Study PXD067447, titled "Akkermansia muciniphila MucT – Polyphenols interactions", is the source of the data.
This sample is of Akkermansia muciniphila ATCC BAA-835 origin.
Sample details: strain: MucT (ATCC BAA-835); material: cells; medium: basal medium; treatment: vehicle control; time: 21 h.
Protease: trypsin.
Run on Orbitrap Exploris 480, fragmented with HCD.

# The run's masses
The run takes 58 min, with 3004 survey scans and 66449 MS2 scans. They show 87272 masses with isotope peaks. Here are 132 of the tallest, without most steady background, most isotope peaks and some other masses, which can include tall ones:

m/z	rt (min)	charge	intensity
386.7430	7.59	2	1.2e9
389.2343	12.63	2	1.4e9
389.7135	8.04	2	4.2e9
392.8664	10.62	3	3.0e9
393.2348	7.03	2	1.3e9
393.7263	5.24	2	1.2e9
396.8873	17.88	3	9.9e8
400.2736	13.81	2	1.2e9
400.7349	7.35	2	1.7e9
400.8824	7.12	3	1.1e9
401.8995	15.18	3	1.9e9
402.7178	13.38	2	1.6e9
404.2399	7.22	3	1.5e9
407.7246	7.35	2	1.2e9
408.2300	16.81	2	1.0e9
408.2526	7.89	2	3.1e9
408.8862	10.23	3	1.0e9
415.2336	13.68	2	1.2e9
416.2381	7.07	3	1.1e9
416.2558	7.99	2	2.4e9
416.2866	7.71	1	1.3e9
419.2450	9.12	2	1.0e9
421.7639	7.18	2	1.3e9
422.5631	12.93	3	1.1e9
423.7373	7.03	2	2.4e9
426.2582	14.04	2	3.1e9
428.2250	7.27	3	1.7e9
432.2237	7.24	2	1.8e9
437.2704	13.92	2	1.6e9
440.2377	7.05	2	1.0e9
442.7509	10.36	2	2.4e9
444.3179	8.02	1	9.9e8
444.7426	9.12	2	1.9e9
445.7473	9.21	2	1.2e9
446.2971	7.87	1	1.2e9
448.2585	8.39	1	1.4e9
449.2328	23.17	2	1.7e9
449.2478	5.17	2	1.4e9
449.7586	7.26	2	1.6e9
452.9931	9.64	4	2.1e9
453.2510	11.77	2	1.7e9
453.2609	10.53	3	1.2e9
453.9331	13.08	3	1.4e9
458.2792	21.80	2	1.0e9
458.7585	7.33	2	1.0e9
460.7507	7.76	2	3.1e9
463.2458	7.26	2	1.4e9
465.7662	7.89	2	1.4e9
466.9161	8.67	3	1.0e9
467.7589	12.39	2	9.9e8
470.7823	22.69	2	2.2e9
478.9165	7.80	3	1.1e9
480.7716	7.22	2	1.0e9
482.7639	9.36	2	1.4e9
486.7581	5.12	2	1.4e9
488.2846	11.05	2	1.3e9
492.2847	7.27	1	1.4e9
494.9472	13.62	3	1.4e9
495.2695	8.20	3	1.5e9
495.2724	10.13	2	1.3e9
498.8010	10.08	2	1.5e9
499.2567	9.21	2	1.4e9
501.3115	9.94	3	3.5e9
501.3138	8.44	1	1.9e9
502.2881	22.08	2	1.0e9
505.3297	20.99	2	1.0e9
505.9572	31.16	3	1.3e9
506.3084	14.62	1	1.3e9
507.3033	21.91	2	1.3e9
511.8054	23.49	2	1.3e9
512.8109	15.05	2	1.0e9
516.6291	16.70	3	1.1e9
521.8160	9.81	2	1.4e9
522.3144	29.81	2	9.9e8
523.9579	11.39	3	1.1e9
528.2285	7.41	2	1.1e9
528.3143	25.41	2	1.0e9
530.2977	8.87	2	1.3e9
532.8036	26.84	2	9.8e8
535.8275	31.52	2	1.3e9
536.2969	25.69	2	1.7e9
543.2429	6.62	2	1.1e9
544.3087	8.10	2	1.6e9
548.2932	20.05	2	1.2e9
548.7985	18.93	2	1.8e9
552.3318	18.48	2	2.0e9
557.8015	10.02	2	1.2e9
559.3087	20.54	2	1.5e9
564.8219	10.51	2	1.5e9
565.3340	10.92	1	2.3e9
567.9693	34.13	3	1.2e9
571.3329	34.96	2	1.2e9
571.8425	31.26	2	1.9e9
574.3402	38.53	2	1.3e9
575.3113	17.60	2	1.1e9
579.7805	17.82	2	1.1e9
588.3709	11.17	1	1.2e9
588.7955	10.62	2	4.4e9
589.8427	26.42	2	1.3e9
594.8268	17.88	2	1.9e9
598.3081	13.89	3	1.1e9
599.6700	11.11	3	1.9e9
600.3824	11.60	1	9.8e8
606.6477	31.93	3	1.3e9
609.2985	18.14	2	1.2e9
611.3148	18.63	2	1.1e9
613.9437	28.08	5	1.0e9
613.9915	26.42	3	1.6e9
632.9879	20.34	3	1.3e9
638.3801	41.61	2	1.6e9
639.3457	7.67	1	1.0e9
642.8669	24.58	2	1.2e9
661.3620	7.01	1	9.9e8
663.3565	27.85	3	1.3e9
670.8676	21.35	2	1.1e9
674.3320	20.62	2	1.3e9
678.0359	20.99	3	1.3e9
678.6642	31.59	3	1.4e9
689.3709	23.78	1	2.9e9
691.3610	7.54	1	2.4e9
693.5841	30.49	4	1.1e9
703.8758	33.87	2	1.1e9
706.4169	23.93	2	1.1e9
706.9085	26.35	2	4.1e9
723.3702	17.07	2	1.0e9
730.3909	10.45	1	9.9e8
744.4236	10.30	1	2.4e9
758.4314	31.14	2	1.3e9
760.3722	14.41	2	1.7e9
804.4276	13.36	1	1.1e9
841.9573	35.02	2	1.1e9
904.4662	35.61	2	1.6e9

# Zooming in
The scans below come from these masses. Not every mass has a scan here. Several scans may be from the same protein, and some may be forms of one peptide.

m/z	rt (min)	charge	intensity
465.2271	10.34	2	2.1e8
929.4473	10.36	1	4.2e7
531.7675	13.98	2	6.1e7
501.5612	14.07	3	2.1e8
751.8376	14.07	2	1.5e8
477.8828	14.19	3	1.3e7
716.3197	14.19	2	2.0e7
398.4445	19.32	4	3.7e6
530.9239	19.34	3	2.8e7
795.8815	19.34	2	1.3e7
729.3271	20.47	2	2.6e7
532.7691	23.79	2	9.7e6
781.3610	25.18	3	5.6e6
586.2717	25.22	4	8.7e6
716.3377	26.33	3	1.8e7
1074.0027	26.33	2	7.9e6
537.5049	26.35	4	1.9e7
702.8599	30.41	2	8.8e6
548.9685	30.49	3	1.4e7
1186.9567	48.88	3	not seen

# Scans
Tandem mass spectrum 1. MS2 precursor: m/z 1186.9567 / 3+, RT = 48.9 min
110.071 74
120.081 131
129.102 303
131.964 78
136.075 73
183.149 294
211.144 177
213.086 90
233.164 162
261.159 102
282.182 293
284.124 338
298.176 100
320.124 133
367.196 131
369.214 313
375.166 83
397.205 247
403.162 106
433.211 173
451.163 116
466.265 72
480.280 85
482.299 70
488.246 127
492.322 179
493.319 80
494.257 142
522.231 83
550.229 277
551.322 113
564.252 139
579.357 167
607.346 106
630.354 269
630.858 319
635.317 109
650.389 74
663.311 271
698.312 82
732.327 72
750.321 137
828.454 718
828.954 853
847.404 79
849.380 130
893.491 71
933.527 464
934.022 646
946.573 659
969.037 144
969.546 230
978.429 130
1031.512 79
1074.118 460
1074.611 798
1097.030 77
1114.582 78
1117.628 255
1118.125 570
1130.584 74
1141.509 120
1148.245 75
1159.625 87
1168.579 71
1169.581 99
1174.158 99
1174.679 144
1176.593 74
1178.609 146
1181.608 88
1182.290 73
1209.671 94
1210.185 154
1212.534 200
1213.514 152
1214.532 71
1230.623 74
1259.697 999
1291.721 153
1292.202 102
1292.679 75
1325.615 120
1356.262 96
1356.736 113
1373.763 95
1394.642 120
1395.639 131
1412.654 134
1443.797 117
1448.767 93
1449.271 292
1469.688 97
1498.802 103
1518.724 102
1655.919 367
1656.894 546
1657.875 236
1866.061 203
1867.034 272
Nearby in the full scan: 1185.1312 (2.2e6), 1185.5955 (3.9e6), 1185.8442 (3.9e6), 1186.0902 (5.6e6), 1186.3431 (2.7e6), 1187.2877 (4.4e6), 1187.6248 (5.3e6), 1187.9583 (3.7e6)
Marked peaks: {"y3": 367.196, "y4": 480.280, "y5": 551.322, "y6": 650.389, "y9": 946.573, "y12": 1259.697, "y12 2+": 630.354, "y14": 1443.797, "y16": 1655.919, "y16 2+": 828.454, "y18": 1866.061, "y18 2+": 933.527, "y19 2+": 969.037, "y21 2+": 1074.118, "y22 2+": 1117.628, "y23 2+": 1174.158, "y24 2+": 1209.671, "y28 2+": 1448.767, "b2": 261.159, "b4": 433.211, "b5": 564.252, "b6": 663.311, "b8": 849.380, "b9": 978.429, "b10": 1141.509, "b11": 1212.534, "b12": 1325.615, "b13": 1412.654, "y1-H2O": 129.102, "b13-H2O": 1394.642, "a2": 233.164, "int(PLA)": 282.182, "int(PDA)": 284.124, "int(LSP)": 298.176, "int(FGD)": 320.124, "int(ALSP)": 369.214, "int(FGDM)": 451.163, "int(PLAPI)": 492.322, "int(PIPDAL)": 607.346, "F immonium": 120.081, "Y immonium": 136.075, "y12 2+ iso1": 630.858, "y16 2+ iso1": 828.954, "y18 2+ iso1": 934.022, "y19 2+ iso1": 969.546, "y21 2+ iso1": 1074.611, "y22 2+ iso1": 1118.125, "b13-H2O iso1": 1395.639, "y28 2+ iso1": 1449.271}
Putative peptide: IFGDMVGEEYALSPLAPIPDALPTDPAKVALGYK, confident
Protein: Cytochrome-c peroxidase (Amuc_1091, B2UR32)

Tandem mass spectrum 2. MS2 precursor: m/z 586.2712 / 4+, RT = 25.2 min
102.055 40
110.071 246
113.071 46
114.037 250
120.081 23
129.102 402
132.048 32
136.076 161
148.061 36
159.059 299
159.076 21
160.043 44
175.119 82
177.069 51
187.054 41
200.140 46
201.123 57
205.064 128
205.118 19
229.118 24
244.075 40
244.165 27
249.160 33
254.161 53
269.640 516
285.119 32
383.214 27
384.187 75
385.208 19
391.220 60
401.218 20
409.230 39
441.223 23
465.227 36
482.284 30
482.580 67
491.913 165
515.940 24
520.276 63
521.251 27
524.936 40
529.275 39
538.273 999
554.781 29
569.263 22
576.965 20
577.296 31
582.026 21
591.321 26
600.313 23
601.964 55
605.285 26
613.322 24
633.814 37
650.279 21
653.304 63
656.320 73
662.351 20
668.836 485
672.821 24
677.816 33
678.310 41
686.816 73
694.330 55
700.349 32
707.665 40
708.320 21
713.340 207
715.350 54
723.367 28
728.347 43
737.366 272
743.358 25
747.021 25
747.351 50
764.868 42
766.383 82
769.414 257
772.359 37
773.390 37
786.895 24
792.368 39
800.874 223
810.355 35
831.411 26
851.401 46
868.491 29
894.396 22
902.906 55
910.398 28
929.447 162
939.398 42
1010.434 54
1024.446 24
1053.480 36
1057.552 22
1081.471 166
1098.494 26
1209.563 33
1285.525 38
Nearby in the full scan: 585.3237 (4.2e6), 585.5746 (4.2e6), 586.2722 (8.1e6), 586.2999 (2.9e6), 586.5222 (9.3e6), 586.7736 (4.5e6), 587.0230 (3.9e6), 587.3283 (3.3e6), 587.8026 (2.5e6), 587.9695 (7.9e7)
Marked peaks: {"y1": 148.061, "y2": 285.119, "y3": 441.223, "y4": 538.273, "y4 2+": 269.640, "y5": 653.304, "y6": 766.383, "y7": 929.447, "y7 2+": 465.227, "y8": 1057.552, "y8 2+": 529.275, "y10 2+": 600.313, "y15 3+": 601.964, "y16 3+": 656.320, "y17 3+": 694.330, "y18 3+": 713.340, "y19 3+": 747.021, "b2": 205.064, "b12": 1285.525, "b16 2+": 902.906, "y4-NH3": 521.251, "b2-H2O": 187.054, "b3-H2O": 244.075, "b16-NH3 2+": 894.396, "a2": 177.069, "int(TG)": 159.076, "int(AK)": 200.140, "int(ID-CO)": 201.123, "int(ID)": 229.118, "int(PR)": 254.161, "int(PRH)": 391.220, "int(KYID)": 520.276, "E immonium": 102.055, "H immonium": 110.071, "F immonium": 120.081, "Y immonium": 136.076, "y19 3+ iso1": 747.351}
Putative peptide: CTGNYGRFDEAAKYIDPRHE, confident
Protein: NIF system FeS cluster assembly NifU N-terminal domain-containing protein (Amuc_1902, B2UNK0)

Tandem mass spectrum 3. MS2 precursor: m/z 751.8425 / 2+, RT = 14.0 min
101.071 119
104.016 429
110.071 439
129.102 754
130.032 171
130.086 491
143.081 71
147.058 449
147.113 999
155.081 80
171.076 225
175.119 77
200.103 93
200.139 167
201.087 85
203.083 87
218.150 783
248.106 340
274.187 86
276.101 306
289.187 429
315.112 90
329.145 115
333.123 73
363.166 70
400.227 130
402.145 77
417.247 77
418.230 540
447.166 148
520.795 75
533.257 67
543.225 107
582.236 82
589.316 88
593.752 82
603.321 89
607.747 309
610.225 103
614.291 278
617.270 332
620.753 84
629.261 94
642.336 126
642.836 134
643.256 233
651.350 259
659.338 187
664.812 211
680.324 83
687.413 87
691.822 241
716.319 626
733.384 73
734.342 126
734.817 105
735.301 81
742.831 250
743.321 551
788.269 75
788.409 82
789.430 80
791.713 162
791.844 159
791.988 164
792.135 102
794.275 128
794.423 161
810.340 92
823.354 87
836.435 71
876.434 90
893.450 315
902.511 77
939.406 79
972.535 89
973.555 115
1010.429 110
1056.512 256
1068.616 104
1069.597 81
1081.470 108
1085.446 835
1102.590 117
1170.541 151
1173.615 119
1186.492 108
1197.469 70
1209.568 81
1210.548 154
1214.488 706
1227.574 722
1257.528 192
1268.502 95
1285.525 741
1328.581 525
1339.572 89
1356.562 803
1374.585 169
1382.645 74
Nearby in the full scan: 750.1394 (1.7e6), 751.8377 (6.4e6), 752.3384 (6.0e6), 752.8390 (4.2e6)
Marked peaks: {"y1": 147.113, "y2": 218.150, "y3": 289.187, "y4": 418.230, "y5": 533.257, "y6": 680.324, "y8": 893.450, "y9": 1056.512, "y11": 1227.574, "y11 2+": 614.291, "y12 2+": 664.812, "b2": 276.101, "b3": 333.123, "b4": 447.166, "b5": 610.225, "b7": 823.354, "b9": 1085.446, "b9 2+": 543.225, "b10": 1214.488, "b10 2+": 607.747, "b11": 1285.525, "b12": 1356.562, "y1-H2O": 129.102, "y1-NH3": 130.086, "y2-H2O": 200.139, "y11-H2O": 1209.568, "y11-NH3": 1210.548, "b3-H2O": 315.112, "b10-NH3": 1197.469, "b11-NH3": 1268.502, "a1": 147.058, "a2": 248.106, "a5": 582.236, "a10": 1186.492, "a11": 1257.528, "parent-H2O 2+": 742.831, "parent-NH3 2+": 743.321, "int(AA)": 143.081, "int(EA)": 201.087}
Putative peptide: C(+71.04)TGNYGRFDEAAK, probable
Protein: NIF system FeS cluster assembly NifU N-terminal domain-containing protein (Amuc_1902, B2UNK0)

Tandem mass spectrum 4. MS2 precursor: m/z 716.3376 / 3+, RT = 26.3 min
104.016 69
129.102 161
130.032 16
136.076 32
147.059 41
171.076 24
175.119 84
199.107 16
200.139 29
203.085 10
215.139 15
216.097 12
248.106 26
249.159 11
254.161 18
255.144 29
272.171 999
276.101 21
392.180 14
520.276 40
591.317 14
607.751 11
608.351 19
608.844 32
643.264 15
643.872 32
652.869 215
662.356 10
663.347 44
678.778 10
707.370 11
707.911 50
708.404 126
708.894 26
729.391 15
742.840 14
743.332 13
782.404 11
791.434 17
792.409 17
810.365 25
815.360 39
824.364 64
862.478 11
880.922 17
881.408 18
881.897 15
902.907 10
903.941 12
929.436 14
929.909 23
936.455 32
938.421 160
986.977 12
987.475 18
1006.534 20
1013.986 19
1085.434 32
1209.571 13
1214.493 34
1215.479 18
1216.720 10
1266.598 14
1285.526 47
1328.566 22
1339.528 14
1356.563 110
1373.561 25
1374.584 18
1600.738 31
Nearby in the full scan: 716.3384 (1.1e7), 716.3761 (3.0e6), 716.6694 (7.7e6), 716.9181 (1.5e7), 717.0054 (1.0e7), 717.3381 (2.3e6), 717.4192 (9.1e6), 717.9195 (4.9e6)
Compared with scan 3, this peptide measures about 644.32 Da heavier. Shared peaks include that scan's b2, b9, b10, b10 2+, b11 and b12. Moved by the same mass, divided by the ion's charge: that scan's y1 to 791.434 (y6 here), y2 to 862.478 (y7 here), y11 2+ to 936.455 (y16 2+ here), y12 2+ to 986.977 (y17 2+ here).
Marked peaks: {"y1": 175.119, "y2": 272.171, "y5": 663.347, "y6": 791.434, "y7": 862.478, "y16 2+": 936.455, "y17 2+": 986.977, "b2": 276.101, "b9": 1085.434, "b10": 1214.493, "b10 2+": 607.751, "b11": 1285.526, "b11 2+": 643.264, "b12": 1356.563, "b12 2+": 678.778, "b13 2+": 742.840, "b14 2+": 824.364, "b16 2+": 938.421, "y2-H2O": 254.161, "y2-NH3": 255.144, "b12-NH3": 1339.528, "b14-H2O 2+": 815.360, "b16-NH3 2+": 929.909, "a1": 147.059, "a2": 248.106, "a12": 1328.566, "int(AK)": 200.139, "int(YID)": 392.180, "int(KYID)": 520.276, "Y immonium": 136.076, "y17 2+ iso1": 987.475}
Putative peptide: C(+71.04)TGNYGRFDEAAKYIDPR, probable
Protein: NIF system FeS cluster assembly NifU N-terminal domain-containing protein (Amuc_1902, B2UNK0)

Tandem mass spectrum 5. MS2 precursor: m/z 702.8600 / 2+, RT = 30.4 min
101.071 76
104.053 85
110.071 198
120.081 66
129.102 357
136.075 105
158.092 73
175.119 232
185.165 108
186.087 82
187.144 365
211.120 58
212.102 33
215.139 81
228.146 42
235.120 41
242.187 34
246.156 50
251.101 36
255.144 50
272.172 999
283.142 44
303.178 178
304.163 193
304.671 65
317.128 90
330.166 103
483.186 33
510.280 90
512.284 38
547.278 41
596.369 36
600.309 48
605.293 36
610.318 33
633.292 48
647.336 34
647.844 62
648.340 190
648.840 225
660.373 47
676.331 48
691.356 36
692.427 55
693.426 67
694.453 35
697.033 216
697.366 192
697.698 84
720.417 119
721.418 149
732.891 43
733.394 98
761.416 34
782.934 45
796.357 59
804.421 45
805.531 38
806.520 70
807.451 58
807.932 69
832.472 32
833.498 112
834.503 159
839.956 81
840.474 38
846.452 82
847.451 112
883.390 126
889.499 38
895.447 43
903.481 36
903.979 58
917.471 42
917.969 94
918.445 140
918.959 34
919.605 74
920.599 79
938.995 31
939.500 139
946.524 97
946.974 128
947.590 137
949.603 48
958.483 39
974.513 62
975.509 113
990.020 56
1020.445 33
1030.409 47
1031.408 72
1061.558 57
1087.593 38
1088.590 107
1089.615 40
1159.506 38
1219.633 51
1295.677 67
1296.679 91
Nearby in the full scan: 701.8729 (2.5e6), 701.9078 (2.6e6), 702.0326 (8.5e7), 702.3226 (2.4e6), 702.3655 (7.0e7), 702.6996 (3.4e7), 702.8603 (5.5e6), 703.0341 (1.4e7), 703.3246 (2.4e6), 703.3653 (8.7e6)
Marked peaks: {"y1": 175.119, "y2": 304.163, "y4": 547.278, "y5": 660.373, "y6": 846.452, "y7": 974.513, "y8": 1087.593, "b2": 186.087, "b3": 317.128, "a2": 158.092, "Q immonium": 101.071, "M immonium": 104.053, "y6 iso1": 847.451, "y7 iso1": 975.509, "y8 iso1": 1088.590}
Putative peptide: NAMLQWIKDER selected as M+1, probable; or NAMLQ(+0.98)WIKDER, unlikely
A deamidated peptide is hard to tell from a heavier isotope of the unmodified one.
Protein: Cytochrome-c peroxidase (Amuc_1091, B2UR32)

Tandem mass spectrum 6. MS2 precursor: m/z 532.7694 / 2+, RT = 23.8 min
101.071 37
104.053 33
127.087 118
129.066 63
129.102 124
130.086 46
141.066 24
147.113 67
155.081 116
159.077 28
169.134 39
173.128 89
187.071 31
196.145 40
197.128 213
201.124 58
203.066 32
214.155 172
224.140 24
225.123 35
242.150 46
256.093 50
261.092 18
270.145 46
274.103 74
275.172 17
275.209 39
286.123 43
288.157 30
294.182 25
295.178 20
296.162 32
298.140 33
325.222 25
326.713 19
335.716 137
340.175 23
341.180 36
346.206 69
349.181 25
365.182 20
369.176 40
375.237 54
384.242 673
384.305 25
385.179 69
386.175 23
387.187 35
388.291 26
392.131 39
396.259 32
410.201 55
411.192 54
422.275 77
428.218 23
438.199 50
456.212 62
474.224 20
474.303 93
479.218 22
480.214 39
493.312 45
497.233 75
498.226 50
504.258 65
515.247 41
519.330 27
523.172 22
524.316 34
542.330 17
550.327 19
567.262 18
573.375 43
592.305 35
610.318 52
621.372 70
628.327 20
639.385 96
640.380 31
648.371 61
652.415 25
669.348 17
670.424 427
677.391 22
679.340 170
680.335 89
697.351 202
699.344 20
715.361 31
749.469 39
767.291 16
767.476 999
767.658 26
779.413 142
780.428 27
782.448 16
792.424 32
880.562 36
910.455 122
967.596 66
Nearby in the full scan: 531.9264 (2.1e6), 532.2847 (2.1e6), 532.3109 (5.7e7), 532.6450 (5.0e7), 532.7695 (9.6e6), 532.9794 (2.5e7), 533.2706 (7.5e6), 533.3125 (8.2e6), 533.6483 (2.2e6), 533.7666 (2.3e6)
Marked peaks: {"y1": 147.113, "y2": 275.209, "y3": 388.291, "y4": 519.330, "y5": 648.371, "y6": 779.413, "y7": 910.455, "y8 2+": 504.258, "b2": 155.081, "b3": 286.123, "y1-H2O": 129.102, "y1-NH3": 130.086, "a2": 127.087, "M immonium": 104.053}
Putative peptide: GPMMEMIKK, probable
Protein: NIF system FeS cluster assembly NifU N-terminal domain-containing protein (Amuc_1902, B2UNK0)

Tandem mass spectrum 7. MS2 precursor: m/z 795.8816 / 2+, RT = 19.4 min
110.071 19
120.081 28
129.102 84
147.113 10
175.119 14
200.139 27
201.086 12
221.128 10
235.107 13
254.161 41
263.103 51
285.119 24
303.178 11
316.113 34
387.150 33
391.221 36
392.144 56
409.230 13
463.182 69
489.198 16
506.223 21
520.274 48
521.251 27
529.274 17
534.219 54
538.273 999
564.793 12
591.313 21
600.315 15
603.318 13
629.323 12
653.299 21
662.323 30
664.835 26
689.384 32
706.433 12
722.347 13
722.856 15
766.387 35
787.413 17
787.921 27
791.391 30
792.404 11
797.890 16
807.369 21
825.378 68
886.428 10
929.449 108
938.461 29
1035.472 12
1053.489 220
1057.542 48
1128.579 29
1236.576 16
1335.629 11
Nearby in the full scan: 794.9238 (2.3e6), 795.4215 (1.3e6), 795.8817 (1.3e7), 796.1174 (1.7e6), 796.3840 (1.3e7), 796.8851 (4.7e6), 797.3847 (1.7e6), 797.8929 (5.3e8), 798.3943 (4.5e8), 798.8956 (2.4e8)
Against scan 2, this peptide measures about 751.31 Da lighter. Shared peaks include that scan's y2, y4, y5, y6, y7, y8, y8 2+ and y10 2+. Shifted by that mass: scan 2's b12 to 534.219 (b5 here).
Marked peaks: {"y2": 285.119, "y4": 538.273, "y5": 653.299, "y6": 766.387, "y7": 929.449, "y8": 1057.542, "y8 2+": 529.274, "y9": 1128.579, "y9 2+": 564.793, "y10 2+": 600.315, "y11 2+": 664.835, "b2": 263.103, "b3": 392.144, "b4": 463.182, "b5": 534.219, "b7": 825.378, "b8": 938.461, "b9": 1053.489, "b12 2+": 722.347, "y4-NH3": 521.251, "y8-H2O 2+": 520.274, "b7-H2O": 807.369, "b9-H2O": 1035.472, "a2": 235.107, "a5": 506.223, "int(AK)": 200.139, "int(EA)": 201.086, "int(PR)": 254.161, "int(DEA)": 316.113, "int(DEAA)": 387.150, "int(PRH)": 391.221, "H immonium": 110.071, "F immonium": 120.081}
Putative peptide: FDEAAKYIDPRHE, confident
Protein: NIF system FeS cluster assembly NifU N-terminal domain-containing protein (Amuc_1902, B2UNK0)

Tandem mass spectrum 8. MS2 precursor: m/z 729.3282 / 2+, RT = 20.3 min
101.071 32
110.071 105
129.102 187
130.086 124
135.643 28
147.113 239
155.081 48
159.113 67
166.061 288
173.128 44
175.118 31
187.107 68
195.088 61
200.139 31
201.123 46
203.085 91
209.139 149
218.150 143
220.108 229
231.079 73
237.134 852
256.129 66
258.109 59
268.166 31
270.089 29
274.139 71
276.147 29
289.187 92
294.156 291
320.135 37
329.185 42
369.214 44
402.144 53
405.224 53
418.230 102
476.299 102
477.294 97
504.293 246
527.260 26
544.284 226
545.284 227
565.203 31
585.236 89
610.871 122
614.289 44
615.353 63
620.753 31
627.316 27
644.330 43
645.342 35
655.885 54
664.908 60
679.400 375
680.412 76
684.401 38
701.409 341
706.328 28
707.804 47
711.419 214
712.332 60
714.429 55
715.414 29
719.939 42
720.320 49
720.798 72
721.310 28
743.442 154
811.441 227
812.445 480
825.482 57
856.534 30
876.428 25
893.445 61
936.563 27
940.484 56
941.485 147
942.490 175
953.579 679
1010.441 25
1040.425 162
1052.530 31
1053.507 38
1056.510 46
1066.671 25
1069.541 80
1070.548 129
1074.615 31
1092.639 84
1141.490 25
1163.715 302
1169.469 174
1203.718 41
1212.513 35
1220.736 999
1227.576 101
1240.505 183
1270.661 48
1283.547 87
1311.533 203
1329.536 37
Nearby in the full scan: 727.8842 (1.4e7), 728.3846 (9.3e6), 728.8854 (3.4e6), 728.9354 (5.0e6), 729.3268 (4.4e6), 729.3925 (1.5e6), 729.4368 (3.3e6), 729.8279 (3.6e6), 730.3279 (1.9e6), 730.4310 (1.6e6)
Compared with scan 3, this peptide measures about 45.03 Da lighter. Recurring here: that scan's y1, y2, y3, y4, y8, y9, y11 and y11 2+. Shifted by that mass: that scan's b2 to 231.079, b4 to 402.144, b5 to 565.203, b9 to 1040.425, b10 to 1169.469.
Marked peaks: {"y1": 147.113, "y2": 218.150, "y3": 289.187, "y4": 418.230, "y8": 893.445, "y9": 1056.510, "y11": 1227.576, "y11 2+": 614.289, "b2": 231.079, "b4": 402.144, "b5": 565.203, "b9": 1040.425, "b10": 1169.469, "b10 2+": 585.236, "b11": 1240.505, "b11 2+": 620.753, "b12": 1311.533, "y1-H2O": 129.102, "y1-NH3": 130.086, "y2-H2O": 200.139, "y2-NH3": 201.123, "y8-NH3": 876.428, "b3-H2O": 270.089, "a2": 203.085, "a11": 1212.513, "a12": 1283.547, "parent-H2O 2+": 720.320}
Putative peptide: (+26.02)-CTGNYGRFDEAAK, probable
Protein: NIF system FeS cluster assembly NifU N-terminal domain-containing protein (Amuc_1902, B2UNK0)

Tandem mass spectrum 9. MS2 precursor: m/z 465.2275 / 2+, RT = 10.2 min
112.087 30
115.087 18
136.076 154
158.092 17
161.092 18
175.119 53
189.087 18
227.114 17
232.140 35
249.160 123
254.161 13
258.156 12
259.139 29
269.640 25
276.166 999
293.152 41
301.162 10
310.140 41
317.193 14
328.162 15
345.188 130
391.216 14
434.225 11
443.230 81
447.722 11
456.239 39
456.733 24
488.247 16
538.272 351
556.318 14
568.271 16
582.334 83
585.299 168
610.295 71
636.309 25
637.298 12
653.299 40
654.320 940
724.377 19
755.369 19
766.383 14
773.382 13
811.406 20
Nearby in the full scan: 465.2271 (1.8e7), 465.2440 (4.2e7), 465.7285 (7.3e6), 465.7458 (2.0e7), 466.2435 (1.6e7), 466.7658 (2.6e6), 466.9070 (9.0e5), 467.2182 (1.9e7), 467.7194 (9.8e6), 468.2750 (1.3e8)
Against scan 7, the neutral mass is about 661.31 Da lighter. Recurring here: that scan's y4, y5 and y6.
Marked peaks: {"y4": 538.272, "y4 2+": 269.640, "y5": 653.299, "y6": 766.383, "b2-H2O": 259.139, "a2": 249.160, "R-NH3 immonium": 112.087, "Y immonium": 136.076}
Putative peptide: YIDPRHE, probable
Protein: NIF system FeS cluster assembly NifU N-terminal domain-containing protein (Amuc_1902, B2UNK0)

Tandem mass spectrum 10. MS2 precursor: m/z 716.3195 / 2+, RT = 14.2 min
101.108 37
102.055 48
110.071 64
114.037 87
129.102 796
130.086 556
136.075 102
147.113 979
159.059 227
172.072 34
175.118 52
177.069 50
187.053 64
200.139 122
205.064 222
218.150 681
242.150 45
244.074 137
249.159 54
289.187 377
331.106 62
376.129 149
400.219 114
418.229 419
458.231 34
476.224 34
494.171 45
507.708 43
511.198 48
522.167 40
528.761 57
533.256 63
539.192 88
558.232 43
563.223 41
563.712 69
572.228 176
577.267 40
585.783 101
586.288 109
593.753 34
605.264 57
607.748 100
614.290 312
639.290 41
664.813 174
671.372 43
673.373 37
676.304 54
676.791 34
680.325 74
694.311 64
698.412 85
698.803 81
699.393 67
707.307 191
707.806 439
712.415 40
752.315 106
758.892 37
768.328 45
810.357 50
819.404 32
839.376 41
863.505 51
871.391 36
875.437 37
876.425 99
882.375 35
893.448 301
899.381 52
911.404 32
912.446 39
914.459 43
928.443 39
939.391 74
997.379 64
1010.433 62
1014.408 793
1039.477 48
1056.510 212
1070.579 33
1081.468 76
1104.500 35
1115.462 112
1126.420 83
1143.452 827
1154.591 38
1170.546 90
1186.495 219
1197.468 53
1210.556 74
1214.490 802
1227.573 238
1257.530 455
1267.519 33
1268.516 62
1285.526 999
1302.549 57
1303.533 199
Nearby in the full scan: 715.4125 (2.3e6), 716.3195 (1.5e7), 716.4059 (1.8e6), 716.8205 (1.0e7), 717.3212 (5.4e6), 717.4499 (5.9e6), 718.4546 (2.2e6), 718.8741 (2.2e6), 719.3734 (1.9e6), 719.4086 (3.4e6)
Relative to scan 8, this peptide measures about 26.02 Da lighter. Shared peaks include scan 8's y1, y2, y3, y4, y8, y9, y11 and y11 2+. Shifted by that mass: scan 8's b2 to 205.064, b4 to 376.129, b5 to 539.192, b9 to 1014.408, b10 to 1143.452.
Marked peaks: {"y1": 147.113, "y2": 218.150, "y3": 289.187, "y4": 418.229, "y5": 533.256, "y6": 680.325, "y8": 893.448, "y9": 1056.510, "y9 2+": 528.761, "y10": 1170.546, "y10 2+": 585.783, "y11": 1227.573, "y11 2+": 614.290, "y12 2+": 664.813, "b2": 205.064, "b4": 376.129, "b5": 539.192, "b7": 752.315, "b8": 899.381, "b9": 1014.408, "b9 2+": 507.708, "b10": 1143.452, "b10 2+": 572.228, "b11": 1214.490, "b11 2+": 607.748, "b12": 1285.526, "y1-H2O": 129.102, "y1-NH3": 130.086, "y2-H2O": 200.139, "y4-H2O": 400.219, "y7-NH3": 819.404, "y8-H2O": 875.437, "y8-NH3": 876.425, "y9-NH3": 1039.477, "y10-NH3 2+": 577.267, "y11-NH3": 1210.556, "b2-H2O": 187.053, "b3-H2O": 244.074, "b5-NH3": 522.167, "b9-NH3": 997.379, "b10-NH3": 1126.420, "b10-H2O 2+": 563.223, "b10-NH3 2+": 563.712, "b11-NH3": 1197.468, "b12-H2O": 1267.519, "a2": 177.069, "a5": 511.198, "a8": 871.391, "a10": 1115.462, "a11": 1186.495, "a12": 1257.530, "parent-H2O 2+": 707.307, "parent-NH3 2+": 707.806, "int(GN)": 172.072, "int(GRFD)": 476.224, "K immonium": 101.108, "E immonium": 102.055, "Y immonium": 136.075, "y10 2+ iso1": 586.288}
Putative peptide: CTGNYGRFDEAAK, confident
Protein: NIF system FeS cluster assembly NifU N-terminal domain-containing protein (Amuc_1902, B2UNK0)

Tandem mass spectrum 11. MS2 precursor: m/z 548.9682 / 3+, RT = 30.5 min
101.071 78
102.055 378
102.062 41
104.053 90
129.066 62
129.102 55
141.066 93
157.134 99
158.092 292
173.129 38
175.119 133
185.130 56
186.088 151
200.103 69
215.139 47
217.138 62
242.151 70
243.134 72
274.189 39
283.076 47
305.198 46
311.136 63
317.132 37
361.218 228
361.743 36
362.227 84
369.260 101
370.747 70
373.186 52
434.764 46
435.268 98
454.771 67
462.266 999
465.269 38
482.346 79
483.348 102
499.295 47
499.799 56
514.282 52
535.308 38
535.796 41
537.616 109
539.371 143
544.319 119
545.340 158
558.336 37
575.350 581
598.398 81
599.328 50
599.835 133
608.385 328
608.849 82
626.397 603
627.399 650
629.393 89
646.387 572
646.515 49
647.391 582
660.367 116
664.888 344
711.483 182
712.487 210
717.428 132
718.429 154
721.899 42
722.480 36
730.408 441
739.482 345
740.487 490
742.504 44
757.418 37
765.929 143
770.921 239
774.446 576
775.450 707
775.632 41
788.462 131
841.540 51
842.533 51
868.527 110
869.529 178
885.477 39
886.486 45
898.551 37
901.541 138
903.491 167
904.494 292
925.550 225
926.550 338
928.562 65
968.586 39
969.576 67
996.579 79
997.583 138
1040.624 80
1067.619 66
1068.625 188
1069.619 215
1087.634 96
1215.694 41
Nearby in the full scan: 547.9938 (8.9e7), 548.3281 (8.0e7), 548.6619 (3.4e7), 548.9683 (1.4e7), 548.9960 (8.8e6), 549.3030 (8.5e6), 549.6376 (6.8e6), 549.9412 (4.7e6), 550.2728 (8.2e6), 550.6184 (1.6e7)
Marked peaks: {"y4": 545.340, "y5": 660.367, "y6": 788.462, "y7": 901.541, "y8": 1087.634, "y8 2+": 544.319, "y9": 1215.694, "y10 2+": 664.888, "y11 2+": 730.408, "y12 2+": 765.929, "b2": 186.088, "b3": 317.132, "y1-H2O": 129.102, "y8-H2O": 1069.619, "y8-H2O 2+": 535.308, "y8-NH3 2+": 535.796, "y9-NH3 2+": 599.835, "y11-NH3 2+": 721.899, "y12-NH3 2+": 757.418, "a2": 158.092, "Q immonium": 101.071, "E immonium": 102.055, "M immonium": 104.053}
Putative peptide: NAMLQWIKDERLK, confident
Protein: Cytochrome-c peroxidase (Amuc_1091, B2UR32)
Further peaks fit a co-eluting peptide: RVLLGSLEGAAITSVR/3 at m/z 547.99, with y1 175.119, y2 274.189, y3 361.218, b3 369.260, y4 462.266, b4 482.346, b5 539.371, y5 575.350, b6 626.397, y6 646.387, y7 717.428, b7 739.482, y8 774.446, b8 868.527, y9 903.491, b9 925.550, b10 996.579, b11 1067.619

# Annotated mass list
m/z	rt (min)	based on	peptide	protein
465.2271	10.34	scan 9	YIDPRHE	NIF system FeS cluster assembly NifU N-terminal domain-containing protein (B2UNK0)
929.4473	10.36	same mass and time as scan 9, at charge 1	YIDPRHE	NIF system FeS cluster assembly NifU N-terminal domain-containing protein (B2UNK0)
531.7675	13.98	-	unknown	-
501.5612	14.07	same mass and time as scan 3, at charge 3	C(+71.04)TGNYGRFDEAAK	NIF system FeS cluster assembly NifU N-terminal domain-containing protein (B2UNK0)
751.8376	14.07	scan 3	C(+71.04)TGNYGRFDEAAK	NIF system FeS cluster assembly NifU N-terminal domain-containing protein (B2UNK0)
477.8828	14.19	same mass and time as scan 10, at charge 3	CTGNYGRFDEAAK	NIF system FeS cluster assembly NifU N-terminal domain-containing protein (B2UNK0)
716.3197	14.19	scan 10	CTGNYGRFDEAAK	NIF system FeS cluster assembly NifU N-terminal domain-containing protein (B2UNK0)
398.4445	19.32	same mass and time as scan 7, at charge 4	FDEAAKYIDPRHE	NIF system FeS cluster assembly NifU N-terminal domain-containing protein (B2UNK0)
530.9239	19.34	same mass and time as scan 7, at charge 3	FDEAAKYIDPRHE	NIF system FeS cluster assembly NifU N-terminal domain-containing protein (B2UNK0)
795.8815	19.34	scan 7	FDEAAKYIDPRHE	NIF system FeS cluster assembly NifU N-terminal domain-containing protein (B2UNK0)
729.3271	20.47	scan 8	(+26.02)-CTGNYGRFDEAAK	NIF system FeS cluster assembly NifU N-terminal domain-containing protein (B2UNK0)
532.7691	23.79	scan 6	GPMMEMIKK	NIF system FeS cluster assembly NifU N-terminal domain-containing protein (B2UNK0)
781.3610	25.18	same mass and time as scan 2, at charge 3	CTGNYGRFDEAAKYIDPRHE	NIF system FeS cluster assembly NifU N-terminal domain-containing protein (B2UNK0)
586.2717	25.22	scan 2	CTGNYGRFDEAAKYIDPRHE	NIF system FeS cluster assembly NifU N-terminal domain-containing protein (B2UNK0)
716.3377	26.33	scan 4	C(+71.04)TGNYGRFDEAAKYIDPR	NIF system FeS cluster assembly NifU N-terminal domain-containing protein (B2UNK0)
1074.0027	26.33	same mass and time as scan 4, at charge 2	C(+71.04)TGNYGRFDEAAKYIDPR	NIF system FeS cluster assembly NifU N-terminal domain-containing protein (B2UNK0)
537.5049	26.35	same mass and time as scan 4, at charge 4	C(+71.04)TGNYGRFDEAAKYIDPR	NIF system FeS cluster assembly NifU N-terminal domain-containing protein (B2UNK0)
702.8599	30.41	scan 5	NAMLQWIKDER selected as M+1	Cytochrome-c peroxidase (B2UR32)
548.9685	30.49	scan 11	NAMLQWIKDERLK	Cytochrome-c peroxidase (B2UR32)
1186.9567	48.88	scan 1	IFGDMVGEEYALSPLAPIPDALPTDPAKVALGYK	Cytochrome-c peroxidase (B2UR32)

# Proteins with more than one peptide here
- Scans 1, 5 and 11: 3 peptides of Cytochrome-c peroxidase (Amuc_1091, B2UR32). These scans cover residues 130-176 of its 459 residues.
- Scans 2, 3, 4, 6, 7, 8, 9 and 10: 6 peptides of NIF system FeS cluster assembly NifU N-terminal domain-containing protein (Amuc_1902, B2UNK0). These scans cover residues 192-200 and 211-230 of its 230 residues.